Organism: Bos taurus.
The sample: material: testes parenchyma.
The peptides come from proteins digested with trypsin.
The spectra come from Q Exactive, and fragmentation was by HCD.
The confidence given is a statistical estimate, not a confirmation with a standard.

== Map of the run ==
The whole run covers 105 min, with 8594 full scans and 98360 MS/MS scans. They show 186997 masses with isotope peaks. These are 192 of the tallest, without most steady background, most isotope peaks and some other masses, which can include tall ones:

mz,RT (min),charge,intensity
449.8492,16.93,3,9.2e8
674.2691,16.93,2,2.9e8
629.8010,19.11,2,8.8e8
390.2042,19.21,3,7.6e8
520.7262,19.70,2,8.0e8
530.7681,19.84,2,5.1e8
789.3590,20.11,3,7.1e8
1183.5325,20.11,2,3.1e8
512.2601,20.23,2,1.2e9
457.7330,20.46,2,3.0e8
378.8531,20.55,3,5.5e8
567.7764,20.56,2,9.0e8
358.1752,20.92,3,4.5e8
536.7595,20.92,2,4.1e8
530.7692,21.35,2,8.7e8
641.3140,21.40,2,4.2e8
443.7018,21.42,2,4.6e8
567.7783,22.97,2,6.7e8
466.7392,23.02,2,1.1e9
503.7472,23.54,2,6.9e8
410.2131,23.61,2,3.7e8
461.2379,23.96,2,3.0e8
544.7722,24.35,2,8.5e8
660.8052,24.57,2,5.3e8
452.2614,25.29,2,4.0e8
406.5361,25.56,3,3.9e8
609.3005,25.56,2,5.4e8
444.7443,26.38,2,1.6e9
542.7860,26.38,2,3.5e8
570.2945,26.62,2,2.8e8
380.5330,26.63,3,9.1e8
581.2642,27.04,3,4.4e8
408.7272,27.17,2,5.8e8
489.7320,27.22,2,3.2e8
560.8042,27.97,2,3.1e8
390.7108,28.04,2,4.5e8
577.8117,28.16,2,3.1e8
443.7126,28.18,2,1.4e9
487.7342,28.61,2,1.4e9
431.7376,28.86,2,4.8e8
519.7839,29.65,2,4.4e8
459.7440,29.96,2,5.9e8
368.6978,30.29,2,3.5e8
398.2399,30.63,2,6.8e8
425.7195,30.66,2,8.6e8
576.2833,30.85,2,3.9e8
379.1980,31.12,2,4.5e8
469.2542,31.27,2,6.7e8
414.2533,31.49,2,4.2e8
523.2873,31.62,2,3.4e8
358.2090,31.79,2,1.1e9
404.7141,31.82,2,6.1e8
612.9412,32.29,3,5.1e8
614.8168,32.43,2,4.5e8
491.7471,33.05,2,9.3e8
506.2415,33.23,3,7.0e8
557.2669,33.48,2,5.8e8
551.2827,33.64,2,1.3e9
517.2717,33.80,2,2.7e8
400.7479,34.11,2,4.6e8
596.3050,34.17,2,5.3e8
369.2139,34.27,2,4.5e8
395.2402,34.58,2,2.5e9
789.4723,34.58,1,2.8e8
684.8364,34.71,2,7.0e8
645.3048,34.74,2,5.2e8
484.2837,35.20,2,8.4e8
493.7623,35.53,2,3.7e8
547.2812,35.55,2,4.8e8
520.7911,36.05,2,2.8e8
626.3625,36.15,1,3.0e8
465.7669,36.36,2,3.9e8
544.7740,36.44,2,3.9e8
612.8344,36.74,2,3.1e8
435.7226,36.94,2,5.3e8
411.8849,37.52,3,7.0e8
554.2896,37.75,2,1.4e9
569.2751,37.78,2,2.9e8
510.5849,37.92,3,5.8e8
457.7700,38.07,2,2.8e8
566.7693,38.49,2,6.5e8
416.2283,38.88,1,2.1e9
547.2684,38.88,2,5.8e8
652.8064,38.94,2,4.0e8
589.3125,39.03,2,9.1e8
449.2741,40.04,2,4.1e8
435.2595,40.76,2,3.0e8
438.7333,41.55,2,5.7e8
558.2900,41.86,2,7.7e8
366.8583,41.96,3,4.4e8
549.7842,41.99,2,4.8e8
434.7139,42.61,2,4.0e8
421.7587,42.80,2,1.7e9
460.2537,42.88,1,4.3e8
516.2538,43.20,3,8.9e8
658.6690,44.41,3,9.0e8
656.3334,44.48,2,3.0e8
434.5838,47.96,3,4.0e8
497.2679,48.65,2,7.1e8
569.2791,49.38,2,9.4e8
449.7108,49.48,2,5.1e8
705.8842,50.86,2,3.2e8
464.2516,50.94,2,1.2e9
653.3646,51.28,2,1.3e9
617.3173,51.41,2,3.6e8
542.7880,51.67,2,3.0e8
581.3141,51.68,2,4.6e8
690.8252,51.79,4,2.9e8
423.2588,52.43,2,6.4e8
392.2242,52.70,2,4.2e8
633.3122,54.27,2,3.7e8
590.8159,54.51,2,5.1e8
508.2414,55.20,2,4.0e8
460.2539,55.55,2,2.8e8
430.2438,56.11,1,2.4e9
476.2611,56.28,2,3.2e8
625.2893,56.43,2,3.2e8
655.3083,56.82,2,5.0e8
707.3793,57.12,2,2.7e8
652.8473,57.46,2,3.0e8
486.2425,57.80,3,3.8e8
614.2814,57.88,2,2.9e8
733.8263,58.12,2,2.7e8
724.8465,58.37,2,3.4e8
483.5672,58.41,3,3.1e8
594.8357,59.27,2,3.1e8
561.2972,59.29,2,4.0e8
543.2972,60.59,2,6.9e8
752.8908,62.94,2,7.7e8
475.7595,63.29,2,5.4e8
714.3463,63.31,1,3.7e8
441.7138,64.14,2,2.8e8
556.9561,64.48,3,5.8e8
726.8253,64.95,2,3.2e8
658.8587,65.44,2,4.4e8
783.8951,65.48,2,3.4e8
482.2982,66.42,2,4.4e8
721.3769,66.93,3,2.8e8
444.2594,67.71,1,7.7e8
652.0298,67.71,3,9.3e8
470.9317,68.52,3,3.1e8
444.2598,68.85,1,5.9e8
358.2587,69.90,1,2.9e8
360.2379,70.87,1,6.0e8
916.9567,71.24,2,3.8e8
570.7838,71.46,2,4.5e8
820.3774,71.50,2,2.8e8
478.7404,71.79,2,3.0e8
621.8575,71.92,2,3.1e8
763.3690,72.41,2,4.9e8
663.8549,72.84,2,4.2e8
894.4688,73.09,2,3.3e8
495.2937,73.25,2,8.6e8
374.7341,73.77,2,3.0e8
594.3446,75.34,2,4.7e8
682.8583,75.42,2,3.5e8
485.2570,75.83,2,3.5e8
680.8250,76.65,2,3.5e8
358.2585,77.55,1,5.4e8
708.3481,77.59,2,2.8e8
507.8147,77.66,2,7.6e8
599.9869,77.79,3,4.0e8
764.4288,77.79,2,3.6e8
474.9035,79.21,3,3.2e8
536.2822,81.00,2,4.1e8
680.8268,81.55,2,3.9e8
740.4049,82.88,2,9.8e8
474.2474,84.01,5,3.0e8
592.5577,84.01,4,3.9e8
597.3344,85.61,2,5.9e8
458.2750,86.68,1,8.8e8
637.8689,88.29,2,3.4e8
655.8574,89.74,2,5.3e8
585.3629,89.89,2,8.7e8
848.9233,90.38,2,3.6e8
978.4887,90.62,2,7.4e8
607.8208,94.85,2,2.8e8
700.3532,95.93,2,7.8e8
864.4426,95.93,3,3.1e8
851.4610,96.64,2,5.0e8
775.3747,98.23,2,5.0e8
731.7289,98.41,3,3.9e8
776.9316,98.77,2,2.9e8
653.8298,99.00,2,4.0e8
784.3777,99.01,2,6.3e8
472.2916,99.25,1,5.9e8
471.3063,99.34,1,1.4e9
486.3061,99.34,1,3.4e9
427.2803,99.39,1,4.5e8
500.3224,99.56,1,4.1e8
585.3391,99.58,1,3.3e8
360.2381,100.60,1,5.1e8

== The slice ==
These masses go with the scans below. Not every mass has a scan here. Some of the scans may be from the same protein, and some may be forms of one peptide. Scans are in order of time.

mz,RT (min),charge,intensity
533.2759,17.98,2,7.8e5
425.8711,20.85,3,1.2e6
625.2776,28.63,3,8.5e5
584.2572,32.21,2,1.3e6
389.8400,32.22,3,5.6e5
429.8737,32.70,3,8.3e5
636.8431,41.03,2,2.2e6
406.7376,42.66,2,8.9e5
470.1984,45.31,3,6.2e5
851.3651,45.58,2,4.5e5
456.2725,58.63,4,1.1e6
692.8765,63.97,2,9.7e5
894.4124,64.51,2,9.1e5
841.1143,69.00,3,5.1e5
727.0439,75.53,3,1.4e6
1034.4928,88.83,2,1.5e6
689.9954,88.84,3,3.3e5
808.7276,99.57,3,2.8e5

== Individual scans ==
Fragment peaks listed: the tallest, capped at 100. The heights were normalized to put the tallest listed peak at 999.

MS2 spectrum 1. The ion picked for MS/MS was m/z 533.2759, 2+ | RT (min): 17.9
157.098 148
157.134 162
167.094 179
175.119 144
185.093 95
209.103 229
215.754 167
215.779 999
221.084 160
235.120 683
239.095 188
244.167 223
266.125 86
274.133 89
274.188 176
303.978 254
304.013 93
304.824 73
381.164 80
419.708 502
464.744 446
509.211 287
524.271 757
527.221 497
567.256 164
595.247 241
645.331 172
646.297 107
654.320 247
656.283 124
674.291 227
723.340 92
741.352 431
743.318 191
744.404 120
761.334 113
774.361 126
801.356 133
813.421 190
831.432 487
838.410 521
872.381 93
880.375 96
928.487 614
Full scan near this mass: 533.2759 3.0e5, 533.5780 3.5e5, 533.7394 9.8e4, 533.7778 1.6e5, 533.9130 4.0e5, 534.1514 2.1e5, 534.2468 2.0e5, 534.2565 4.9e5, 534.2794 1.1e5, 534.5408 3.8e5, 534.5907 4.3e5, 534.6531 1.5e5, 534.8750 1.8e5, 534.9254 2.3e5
Candidates, best first:
1) HPSVNQEVR, 0.99
Source protein: Metal transporter (CNNM3, F1N293)
Peak annotations:
y1	175.119
b2	235.120
y2	274.188
y8++	464.744
precursor-H2O++	524.271
y5	645.331
b6-NH3	646.297
y6	744.404
b7-H2O	774.361
y7-H2O	813.421
y7	831.432
y8	928.487

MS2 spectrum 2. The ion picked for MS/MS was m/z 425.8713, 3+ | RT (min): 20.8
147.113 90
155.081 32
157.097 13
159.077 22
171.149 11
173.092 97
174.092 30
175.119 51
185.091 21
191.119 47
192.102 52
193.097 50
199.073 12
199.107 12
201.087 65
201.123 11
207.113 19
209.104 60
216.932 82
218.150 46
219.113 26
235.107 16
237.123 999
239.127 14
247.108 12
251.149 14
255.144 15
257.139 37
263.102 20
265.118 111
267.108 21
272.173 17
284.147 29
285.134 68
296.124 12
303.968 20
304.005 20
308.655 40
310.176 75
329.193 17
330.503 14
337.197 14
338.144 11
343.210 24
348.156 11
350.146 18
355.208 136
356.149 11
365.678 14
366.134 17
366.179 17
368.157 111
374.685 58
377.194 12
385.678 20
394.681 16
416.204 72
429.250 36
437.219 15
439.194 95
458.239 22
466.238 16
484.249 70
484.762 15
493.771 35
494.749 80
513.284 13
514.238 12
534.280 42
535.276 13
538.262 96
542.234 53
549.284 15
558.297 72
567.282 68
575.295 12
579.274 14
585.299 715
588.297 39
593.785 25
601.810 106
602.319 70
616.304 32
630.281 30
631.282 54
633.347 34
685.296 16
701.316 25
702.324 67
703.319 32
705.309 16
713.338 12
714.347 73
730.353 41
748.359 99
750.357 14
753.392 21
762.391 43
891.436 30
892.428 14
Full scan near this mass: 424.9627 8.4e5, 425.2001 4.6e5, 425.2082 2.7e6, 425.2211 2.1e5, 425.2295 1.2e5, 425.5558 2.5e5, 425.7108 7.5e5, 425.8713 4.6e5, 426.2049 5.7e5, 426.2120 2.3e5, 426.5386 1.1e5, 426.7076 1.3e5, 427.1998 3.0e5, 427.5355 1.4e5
Candidates, best first:
1) AESPEEVAC(+57.02)RK, 0.90
Source protein: E3 ubiquitin-protein ligase HUWE1 (HUWE1, A0AAA9SGA6)
Peak annotations:
y1	147.113
a2	173.092
b2	201.087
y7-H2O++	437.219
y8++	494.749
y4	534.280
y9++	538.262
y10-H2O++	593.785
y5	633.347
y6	762.391
y7	891.436

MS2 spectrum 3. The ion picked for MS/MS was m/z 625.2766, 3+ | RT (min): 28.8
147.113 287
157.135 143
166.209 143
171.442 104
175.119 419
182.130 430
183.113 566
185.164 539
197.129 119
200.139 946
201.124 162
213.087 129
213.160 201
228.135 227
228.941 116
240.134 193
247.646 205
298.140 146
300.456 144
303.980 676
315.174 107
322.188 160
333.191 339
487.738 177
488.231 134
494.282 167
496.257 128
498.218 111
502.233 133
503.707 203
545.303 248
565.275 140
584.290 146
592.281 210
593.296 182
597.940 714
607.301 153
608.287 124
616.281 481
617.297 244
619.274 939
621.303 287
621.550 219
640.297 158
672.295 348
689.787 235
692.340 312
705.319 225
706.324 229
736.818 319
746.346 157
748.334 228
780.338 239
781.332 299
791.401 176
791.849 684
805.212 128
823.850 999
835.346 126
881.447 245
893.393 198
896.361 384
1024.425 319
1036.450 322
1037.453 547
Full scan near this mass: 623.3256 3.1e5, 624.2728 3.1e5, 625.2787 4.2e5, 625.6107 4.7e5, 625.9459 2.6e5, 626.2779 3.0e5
Candidates, best first:
1) QVSSEC(+57.02)QGEM(+15.99)LDYRR, 0.99
Source protein: Golgi apparatus protein 1 (GLG1, A0AAA9SE43)
Peak annotations:
y1	175.119
a2	200.139
b2	228.135
y3++	247.646
b3-NH3	298.140
y3	494.282
y9++	592.281
precursor-H2O+++	619.274
y10-CH4SO++	640.297
y10++	672.295
y11++	736.818
y12-CH4SO++	748.334
y12++	780.338
y13-CH4SO++	791.849
y13++	823.850

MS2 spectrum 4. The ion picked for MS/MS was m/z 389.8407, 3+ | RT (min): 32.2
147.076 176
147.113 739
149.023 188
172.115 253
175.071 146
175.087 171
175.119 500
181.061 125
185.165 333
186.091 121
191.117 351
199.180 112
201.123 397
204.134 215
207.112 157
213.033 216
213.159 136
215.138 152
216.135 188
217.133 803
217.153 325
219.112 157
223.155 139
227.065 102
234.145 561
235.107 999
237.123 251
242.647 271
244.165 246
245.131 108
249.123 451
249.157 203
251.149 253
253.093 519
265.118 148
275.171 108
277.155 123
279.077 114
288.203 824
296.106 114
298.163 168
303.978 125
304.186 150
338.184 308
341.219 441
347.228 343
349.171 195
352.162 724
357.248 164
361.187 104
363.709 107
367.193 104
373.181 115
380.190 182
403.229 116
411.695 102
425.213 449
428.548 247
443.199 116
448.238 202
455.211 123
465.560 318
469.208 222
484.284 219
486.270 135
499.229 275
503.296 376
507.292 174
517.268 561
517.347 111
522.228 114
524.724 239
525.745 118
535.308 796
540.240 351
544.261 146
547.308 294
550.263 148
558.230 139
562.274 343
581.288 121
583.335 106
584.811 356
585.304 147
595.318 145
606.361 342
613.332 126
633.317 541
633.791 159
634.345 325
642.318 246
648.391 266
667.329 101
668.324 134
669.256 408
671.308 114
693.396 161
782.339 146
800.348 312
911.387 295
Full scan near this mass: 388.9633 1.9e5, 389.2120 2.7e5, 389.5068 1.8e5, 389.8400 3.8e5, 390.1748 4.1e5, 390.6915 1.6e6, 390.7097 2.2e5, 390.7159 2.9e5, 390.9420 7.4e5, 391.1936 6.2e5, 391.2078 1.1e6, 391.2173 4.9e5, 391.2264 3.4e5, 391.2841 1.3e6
Candidates, best first:
1) DHVFEDSYR, 0.90
Source protein: E3 ubiquitin-protein ligase HUWE1 (HUWE1, A0AAA9SGA6)
Peak annotations:
y1	175.119
b2	253.093
y2	338.184
b3	352.162
y3	425.213
b4	499.229
y4-H2O	522.228
y4	540.240

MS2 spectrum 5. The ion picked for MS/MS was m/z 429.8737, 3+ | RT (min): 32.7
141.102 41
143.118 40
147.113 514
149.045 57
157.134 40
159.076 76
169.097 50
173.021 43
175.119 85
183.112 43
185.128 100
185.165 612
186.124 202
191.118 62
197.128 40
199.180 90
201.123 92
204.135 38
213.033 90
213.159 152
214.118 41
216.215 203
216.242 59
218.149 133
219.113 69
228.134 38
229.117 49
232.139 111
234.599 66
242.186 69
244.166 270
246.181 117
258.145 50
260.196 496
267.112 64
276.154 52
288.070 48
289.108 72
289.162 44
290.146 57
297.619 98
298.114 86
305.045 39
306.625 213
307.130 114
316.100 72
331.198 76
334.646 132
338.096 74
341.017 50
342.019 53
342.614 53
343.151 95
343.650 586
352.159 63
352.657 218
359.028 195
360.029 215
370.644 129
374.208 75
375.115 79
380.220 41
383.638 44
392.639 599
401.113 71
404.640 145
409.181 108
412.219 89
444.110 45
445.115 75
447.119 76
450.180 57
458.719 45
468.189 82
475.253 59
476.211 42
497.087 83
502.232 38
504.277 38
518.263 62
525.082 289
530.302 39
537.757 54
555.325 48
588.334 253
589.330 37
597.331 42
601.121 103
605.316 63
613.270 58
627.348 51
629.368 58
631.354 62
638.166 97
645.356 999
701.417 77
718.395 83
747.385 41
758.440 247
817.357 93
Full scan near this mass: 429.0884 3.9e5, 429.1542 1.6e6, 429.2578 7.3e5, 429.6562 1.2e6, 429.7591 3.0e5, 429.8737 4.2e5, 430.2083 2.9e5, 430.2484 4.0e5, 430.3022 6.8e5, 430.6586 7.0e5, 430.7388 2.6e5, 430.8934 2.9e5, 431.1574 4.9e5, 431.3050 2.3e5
Candidates, best first:
1) NVASVGFHEDGR, 0.90
Source protein: Target of rapamycin complex subunit LST8 (MLST8, Q17QU5)
Peak annotations:
y1	175.119
a2	186.124
b2	214.118
y2	232.139
y7++	409.181
y8++	458.719
y4	476.211
y9++	502.232
y10++	537.757
y5	613.270
y7	817.357

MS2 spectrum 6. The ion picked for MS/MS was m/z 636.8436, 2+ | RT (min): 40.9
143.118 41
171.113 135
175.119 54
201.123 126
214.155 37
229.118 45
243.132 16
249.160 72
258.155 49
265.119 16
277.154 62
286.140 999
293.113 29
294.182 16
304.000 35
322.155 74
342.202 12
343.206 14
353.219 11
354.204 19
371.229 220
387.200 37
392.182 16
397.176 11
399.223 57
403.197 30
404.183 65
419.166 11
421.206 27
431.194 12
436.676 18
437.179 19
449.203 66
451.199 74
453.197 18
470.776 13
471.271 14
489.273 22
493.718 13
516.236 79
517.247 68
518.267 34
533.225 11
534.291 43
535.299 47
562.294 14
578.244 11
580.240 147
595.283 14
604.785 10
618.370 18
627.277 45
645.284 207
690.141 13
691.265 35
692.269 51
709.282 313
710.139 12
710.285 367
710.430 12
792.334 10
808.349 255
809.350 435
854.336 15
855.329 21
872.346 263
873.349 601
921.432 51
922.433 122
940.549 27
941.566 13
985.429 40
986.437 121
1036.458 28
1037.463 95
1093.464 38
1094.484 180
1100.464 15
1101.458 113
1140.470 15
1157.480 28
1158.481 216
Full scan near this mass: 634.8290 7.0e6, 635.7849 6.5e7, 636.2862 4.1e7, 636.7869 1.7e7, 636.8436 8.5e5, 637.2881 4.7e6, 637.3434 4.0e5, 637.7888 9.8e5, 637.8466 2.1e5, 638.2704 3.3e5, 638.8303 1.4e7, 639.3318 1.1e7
Candidates, best first: not identified
A peptide near this m/z would explain some peaks: LGDLYEEEM(+15.99)R (2+), giving b2 171.113, y1 175.119, b3 286.140, y2 322.155, b4 399.223, y3 451.199, y4 580.240, y5 709.282, y6 872.346, y7 985.429, y9 1157.480

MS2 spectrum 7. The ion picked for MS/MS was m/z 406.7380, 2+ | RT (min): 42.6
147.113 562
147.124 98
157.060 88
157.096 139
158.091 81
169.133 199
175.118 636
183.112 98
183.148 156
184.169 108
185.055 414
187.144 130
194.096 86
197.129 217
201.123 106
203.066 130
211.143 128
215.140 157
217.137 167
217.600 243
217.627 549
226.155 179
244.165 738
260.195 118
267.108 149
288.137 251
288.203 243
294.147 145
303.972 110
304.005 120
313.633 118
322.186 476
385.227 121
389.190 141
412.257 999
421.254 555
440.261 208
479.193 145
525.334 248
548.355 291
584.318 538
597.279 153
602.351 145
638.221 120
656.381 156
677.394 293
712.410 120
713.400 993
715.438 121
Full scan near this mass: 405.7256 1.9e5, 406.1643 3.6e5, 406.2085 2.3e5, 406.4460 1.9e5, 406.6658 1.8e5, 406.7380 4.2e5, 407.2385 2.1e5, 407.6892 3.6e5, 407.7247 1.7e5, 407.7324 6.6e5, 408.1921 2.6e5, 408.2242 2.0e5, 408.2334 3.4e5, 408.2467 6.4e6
Candidates, best first:
1) VGMIPAPK, 0.99
Source protein: SURP and G-patch domain containing 2 (SUGP2, A0AAA9T8H1)
Peak annotations:
y1	147.113
b2	157.096
y2-H2O	226.155
y2	244.165
b3	288.137
y4	412.257
y5	525.334
y6	656.381
y7	713.400

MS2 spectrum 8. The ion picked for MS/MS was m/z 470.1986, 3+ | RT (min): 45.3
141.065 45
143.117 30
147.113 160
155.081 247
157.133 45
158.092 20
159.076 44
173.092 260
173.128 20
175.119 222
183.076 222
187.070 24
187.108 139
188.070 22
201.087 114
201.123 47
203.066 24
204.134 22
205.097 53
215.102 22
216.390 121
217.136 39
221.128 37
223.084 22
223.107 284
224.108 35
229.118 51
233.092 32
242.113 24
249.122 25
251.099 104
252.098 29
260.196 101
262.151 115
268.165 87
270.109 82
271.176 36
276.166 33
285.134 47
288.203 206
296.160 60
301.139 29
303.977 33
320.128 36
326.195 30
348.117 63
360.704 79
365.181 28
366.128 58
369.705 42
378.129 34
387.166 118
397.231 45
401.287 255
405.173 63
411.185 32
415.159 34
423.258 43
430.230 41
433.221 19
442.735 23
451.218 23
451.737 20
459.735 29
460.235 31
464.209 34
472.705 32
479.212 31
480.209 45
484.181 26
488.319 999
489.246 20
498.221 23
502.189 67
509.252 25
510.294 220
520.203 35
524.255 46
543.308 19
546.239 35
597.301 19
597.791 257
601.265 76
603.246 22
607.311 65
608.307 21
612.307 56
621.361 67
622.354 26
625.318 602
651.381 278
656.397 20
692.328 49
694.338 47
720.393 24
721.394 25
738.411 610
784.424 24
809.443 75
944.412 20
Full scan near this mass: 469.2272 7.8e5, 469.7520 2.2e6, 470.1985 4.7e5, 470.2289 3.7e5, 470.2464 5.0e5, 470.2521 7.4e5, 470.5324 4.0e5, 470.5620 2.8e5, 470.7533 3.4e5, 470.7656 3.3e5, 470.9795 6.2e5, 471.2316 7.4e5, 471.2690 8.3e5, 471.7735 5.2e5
Candidates, best first:
1) ADMFDDIHSDSR, 0.90
Source protein: SURP and G-patch domain containing 2 (SUGP2, A0AAA9T8H1)
Peak annotations:
y1-NH3	158.092
a2	159.076
y1	175.119
b2	187.070
y2	262.151
y5++	301.139
y4	464.209
y8++	472.705
y9++	546.239
y5	601.265
y10-NH3++	603.246
y8	944.412
Likely interfering peptide: EASYSLIR (2+), giving b2 201.087, y2 288.203, y3 401.287, y4 488.319, y5 651.381, y6 738.411

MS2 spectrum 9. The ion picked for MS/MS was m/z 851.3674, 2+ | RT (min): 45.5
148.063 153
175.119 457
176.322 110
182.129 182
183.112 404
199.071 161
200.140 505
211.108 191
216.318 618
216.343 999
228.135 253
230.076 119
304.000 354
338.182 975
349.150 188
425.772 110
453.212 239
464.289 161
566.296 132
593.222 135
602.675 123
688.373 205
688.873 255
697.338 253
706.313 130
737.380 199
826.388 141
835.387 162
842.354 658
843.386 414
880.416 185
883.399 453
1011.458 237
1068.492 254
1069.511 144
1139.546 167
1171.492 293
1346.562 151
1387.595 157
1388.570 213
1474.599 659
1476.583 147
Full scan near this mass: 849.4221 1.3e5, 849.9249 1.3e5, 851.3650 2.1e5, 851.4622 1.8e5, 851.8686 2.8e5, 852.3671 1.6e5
Candidates, best first:
1) QVSSEC(+57.02)QGEMLDYR, 0.99
Source protein: Golgi apparatus protein 1 (GLG1, A0AAA9SE43)
Peak annotations:
y1	175.119
a2	200.140
b2-NH3	211.108
b2	228.135
y2	338.182
y3	453.212
y4	566.296
y5	697.338
y6	826.388
precursor-H2O++	842.354
y7	883.399
y8	1011.458
y9	1171.492
y12	1474.599

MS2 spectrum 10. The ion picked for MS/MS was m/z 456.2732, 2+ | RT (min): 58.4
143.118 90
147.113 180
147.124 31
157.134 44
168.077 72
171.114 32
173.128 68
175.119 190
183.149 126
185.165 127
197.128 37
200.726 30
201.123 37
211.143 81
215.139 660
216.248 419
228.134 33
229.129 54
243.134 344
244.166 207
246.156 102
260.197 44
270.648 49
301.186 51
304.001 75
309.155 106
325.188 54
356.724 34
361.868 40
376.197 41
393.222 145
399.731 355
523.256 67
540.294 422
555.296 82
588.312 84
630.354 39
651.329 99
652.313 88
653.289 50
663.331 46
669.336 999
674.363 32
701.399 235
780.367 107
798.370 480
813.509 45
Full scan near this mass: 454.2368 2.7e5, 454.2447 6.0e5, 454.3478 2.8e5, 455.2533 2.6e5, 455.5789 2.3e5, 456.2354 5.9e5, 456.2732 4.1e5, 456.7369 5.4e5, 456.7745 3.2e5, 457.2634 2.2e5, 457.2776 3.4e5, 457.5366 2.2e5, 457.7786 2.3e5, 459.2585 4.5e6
Candidates, best first: not identified

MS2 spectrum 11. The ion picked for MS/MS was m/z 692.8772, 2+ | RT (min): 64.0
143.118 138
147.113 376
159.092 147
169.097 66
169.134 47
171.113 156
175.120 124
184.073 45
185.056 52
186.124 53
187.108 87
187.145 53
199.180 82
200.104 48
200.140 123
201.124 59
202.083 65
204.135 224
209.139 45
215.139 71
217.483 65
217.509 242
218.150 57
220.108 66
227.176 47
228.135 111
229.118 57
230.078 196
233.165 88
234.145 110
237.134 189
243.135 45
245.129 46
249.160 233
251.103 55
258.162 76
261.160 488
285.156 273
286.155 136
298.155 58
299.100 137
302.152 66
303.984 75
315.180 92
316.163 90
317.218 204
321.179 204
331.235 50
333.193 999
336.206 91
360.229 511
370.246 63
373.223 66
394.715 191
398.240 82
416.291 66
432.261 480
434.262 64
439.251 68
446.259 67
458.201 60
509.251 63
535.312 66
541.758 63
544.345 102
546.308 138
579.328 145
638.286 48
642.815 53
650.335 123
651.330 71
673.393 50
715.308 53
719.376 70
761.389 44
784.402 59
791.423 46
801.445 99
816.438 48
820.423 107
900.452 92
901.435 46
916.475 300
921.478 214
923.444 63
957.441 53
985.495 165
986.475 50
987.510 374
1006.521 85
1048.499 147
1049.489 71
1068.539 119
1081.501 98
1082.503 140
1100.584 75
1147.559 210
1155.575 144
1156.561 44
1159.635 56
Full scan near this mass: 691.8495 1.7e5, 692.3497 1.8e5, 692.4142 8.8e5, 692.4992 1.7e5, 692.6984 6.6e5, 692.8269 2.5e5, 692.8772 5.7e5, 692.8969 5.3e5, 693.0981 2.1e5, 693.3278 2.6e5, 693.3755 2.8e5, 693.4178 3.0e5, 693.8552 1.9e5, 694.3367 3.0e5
Candidates, best first:
1) GLNLADQEGAVLGK, 0.99
Source protein: SURP and G-patch domain containing 2 (SUGP2, A0AAA9T8H1)
Peak annotations:
a2	143.118
y1	147.113
b2	171.113
y2-H2O	186.124
y2-NH3	187.108
y2	204.135
int. GAV	228.135
b3	285.156
y3	317.218
a4	370.246
b4	398.240
y4	416.291
y6	544.345
y7	673.393
y8	801.445
y9	916.475
y10	987.510
b11	1068.539
y11	1100.584

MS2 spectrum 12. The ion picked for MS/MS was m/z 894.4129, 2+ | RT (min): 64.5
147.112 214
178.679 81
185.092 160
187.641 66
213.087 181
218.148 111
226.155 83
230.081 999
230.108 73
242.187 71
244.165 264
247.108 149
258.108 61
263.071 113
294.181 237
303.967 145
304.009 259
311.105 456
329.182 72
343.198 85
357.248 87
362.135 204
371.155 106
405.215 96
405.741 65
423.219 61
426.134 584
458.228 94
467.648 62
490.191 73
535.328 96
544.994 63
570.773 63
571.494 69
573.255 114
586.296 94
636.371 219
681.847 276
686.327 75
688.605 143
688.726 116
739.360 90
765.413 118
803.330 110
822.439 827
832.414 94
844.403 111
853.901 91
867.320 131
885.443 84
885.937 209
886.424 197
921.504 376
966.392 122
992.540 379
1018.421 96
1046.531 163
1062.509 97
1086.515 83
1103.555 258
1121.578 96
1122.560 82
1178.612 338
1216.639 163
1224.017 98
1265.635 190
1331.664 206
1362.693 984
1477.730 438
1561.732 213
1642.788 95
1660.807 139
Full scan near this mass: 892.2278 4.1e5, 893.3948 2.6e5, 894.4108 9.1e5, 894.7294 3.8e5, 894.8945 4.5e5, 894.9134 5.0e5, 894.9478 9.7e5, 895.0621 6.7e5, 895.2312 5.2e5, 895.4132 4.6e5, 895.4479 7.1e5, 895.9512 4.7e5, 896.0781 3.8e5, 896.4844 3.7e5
Candidates, best first:
1) YM(+15.99)DPSGEAVGETLQFK, 0.99
Source protein: SURP and G-patch domain containing 2 (SUGP2, A0AAA9T8H1)
Peak annotations:
y1	147.112
int. PS	185.092
int. DP	213.087
b2-CH4SO	247.108
int. GEA	258.108
int. M(+15.99)D	263.071
y2	294.181
b2	311.105
b3-CH4SO	362.135
int. PSGE	371.155
y3-NH3	405.215
b3	426.134
y4	535.328
y5	636.371
y13++	681.847
y14++	739.360
y6	765.413
y7	822.439
b8	867.320
y8	921.504
b9	966.392
y9	992.540
y10	1121.578
y11	1178.612
y12	1265.635
y13	1362.693
y14	1477.730
Likely interfering peptide: KVDDDLGTIENLEEAK (2+), giving y2 218.148, b3 343.198, b4 458.228, b5 573.255, b8 844.403, y9 1046.531, y10 1103.555, y11 1216.639, y12 1331.664, y14 1561.732, b15 1642.788

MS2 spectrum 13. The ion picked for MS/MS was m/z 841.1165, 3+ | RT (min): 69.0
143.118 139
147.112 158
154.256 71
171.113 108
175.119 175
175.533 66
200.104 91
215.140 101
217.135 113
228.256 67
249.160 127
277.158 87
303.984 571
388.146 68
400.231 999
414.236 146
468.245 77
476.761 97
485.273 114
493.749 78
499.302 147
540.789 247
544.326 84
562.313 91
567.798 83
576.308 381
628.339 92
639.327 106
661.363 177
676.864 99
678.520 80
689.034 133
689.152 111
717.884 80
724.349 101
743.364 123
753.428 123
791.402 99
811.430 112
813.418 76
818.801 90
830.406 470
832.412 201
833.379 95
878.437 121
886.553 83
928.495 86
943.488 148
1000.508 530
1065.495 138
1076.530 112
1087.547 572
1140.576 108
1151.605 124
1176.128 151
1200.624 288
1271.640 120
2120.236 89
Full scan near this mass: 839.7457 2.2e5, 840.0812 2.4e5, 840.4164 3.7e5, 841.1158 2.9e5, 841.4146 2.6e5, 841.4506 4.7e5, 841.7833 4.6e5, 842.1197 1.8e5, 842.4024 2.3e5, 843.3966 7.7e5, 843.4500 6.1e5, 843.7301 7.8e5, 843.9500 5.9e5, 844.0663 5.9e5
Candidates, best first:
1) AVPSTKPEIQAQALSGLSDEVPQR, 0.99
Source protein: SURP and G-patch domain containing 2 (SUGP2, A0AAA9T8H1)
Peak annotations:
a2	143.118
b2	171.113
y1	175.119
int. QA	200.104
y3	400.231
int. PSTK	414.236
int. PEIQ	468.245
y4	499.302
y5	628.339
b13++	661.363
y6	743.364
y15-NH3++	791.402
y7	830.406
y8	943.488
y9	1000.508
y10	1087.547
y22++	1176.128
y11	1200.624
y12	1271.640

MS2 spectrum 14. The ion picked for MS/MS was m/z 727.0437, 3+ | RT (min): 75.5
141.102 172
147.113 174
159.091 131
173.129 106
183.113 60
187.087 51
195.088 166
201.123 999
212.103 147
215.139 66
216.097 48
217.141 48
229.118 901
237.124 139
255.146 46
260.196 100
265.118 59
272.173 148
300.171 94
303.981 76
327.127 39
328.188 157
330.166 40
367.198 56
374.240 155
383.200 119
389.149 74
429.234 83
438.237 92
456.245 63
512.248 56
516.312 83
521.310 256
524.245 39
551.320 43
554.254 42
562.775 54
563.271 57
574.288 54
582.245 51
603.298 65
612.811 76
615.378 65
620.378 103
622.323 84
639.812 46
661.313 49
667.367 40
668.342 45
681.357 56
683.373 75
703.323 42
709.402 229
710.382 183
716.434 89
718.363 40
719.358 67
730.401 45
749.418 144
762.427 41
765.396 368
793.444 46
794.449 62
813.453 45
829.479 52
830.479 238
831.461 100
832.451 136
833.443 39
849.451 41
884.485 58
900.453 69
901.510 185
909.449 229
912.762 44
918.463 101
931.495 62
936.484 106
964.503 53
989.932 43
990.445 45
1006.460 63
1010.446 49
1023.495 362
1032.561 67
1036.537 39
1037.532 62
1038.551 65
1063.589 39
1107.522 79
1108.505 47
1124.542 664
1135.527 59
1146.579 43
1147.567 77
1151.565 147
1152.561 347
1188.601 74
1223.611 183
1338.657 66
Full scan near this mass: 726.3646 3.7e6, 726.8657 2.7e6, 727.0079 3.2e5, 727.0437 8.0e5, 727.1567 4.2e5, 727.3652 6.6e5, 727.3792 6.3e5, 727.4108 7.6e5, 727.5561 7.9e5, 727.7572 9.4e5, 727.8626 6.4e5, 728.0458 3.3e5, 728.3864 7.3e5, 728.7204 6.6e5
Candidates, best first:
1) VPHSLDLSSPNMANTVNAALK, 0.90
Source protein: E3 ubiquitin-protein ligase HUWE1 (HUWE1, A0AAA9SGA6)
Peak annotations:
y1	147.113
y2	260.196
y5	516.312
b11++	574.288
y6	615.378
y12++	622.323
b12++	639.812
y7	716.434
b7	762.427
y8-NH3	813.453
y8	830.479
b8	849.451
y9-NH3	884.485
y9	901.510
b9-H2O	918.463
b9	936.484
y10	1032.561
y11	1146.579
b11	1147.567

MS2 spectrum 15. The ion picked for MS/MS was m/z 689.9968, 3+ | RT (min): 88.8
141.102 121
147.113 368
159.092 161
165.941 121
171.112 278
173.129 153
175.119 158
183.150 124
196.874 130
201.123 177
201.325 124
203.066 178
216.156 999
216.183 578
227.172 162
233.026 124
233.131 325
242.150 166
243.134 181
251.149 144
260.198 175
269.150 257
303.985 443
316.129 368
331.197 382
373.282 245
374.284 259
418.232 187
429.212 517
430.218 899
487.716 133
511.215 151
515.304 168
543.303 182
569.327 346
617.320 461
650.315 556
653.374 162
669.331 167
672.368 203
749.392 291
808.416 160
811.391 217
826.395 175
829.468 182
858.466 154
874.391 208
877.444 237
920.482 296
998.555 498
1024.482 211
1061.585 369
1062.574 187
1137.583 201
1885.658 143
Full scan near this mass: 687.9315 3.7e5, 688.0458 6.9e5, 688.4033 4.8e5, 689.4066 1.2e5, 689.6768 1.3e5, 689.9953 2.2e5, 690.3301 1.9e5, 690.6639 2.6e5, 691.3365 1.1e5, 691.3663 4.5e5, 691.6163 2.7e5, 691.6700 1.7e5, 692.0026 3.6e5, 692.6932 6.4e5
Candidates, best first:
1) VAPADGFSDLAM(+15.99)QVMTSPSK, 0.90
Source protein: Golgi apparatus protein 1 (GLG1, A0AAA9SE43)
Peak annotations:
y1	147.113
b2	171.112
y3	331.197
y4	418.232
y8-H2O++	430.218
y6	650.315
y7	749.392
y8	877.444
y9	1024.482

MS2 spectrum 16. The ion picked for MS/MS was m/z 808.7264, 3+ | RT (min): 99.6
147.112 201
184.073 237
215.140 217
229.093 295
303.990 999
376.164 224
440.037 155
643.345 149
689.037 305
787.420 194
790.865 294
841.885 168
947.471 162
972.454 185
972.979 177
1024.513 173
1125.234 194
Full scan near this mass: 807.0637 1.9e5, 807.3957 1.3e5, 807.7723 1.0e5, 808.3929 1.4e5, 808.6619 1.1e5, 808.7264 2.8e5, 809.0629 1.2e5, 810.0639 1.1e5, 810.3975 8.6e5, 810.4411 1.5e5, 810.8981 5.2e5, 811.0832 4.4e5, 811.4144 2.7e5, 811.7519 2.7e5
Candidates, best first: no reliable match

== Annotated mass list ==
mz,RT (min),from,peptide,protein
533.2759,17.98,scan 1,HPSVNQEVR,CNNM3
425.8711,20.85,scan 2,AESPEEVAC(+57.02)RK,HUWE1
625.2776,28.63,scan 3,QVSSEC(+57.02)QGEM(+15.99)LDYRR,GLG1
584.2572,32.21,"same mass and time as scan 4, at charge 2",DHVFEDSYR,HUWE1
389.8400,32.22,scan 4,DHVFEDSYR,HUWE1
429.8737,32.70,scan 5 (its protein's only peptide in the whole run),NVASVGFHEDGR,MLST8 (rests on one peptide)
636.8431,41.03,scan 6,unlabelled,-
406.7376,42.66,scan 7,VGMIPAPK,SUGP2
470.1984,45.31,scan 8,ADMFDDIHSDSR,SUGP2
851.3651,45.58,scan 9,QVSSEC(+57.02)QGEMLDYR,GLG1
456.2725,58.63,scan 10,unlabelled,-
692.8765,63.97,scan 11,GLNLADQEGAVLGK,SUGP2
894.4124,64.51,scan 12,YM(+15.99)DPSGEAVGETLQFK,SUGP2
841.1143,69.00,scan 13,AVPSTKPEIQAQALSGLSDEVPQR,SUGP2
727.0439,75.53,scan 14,VPHSLDLSSPNMANTVNAALK,HUWE1
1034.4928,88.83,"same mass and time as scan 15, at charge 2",VAPADGFSDLAM(+15.99)QVMTSPSK,GLG1
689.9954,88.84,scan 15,VAPADGFSDLAM(+15.99)QVMTSPSK,GLG1
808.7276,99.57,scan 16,unlabelled,-

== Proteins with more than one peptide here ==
- Scans 2, 4 and 14: 3 peptides of E3 ubiquitin-protein ligase HUWE1 (HUWE1, A0AAA9SGA6). These scans cover residues 1442-1452, 2277-2297 and 4074-4082 of its 4424 residues.
- Scans 3, 9 and 15: 3 peptides of Golgi apparatus protein 1 (GLG1, A0AAA9SE43). These scans cover residues 448-462 and 1159-1178 of its 1213 residues.
- Scans 7, 8, 11, 12 and 13: 5 peptides of SURP and G-patch domain containing 2 (SUGP2, A0AAA9T8H1). These scans cover residues 44-59, 72-83, 236-249, 578-601 and 996-1003 of its 1118 residues.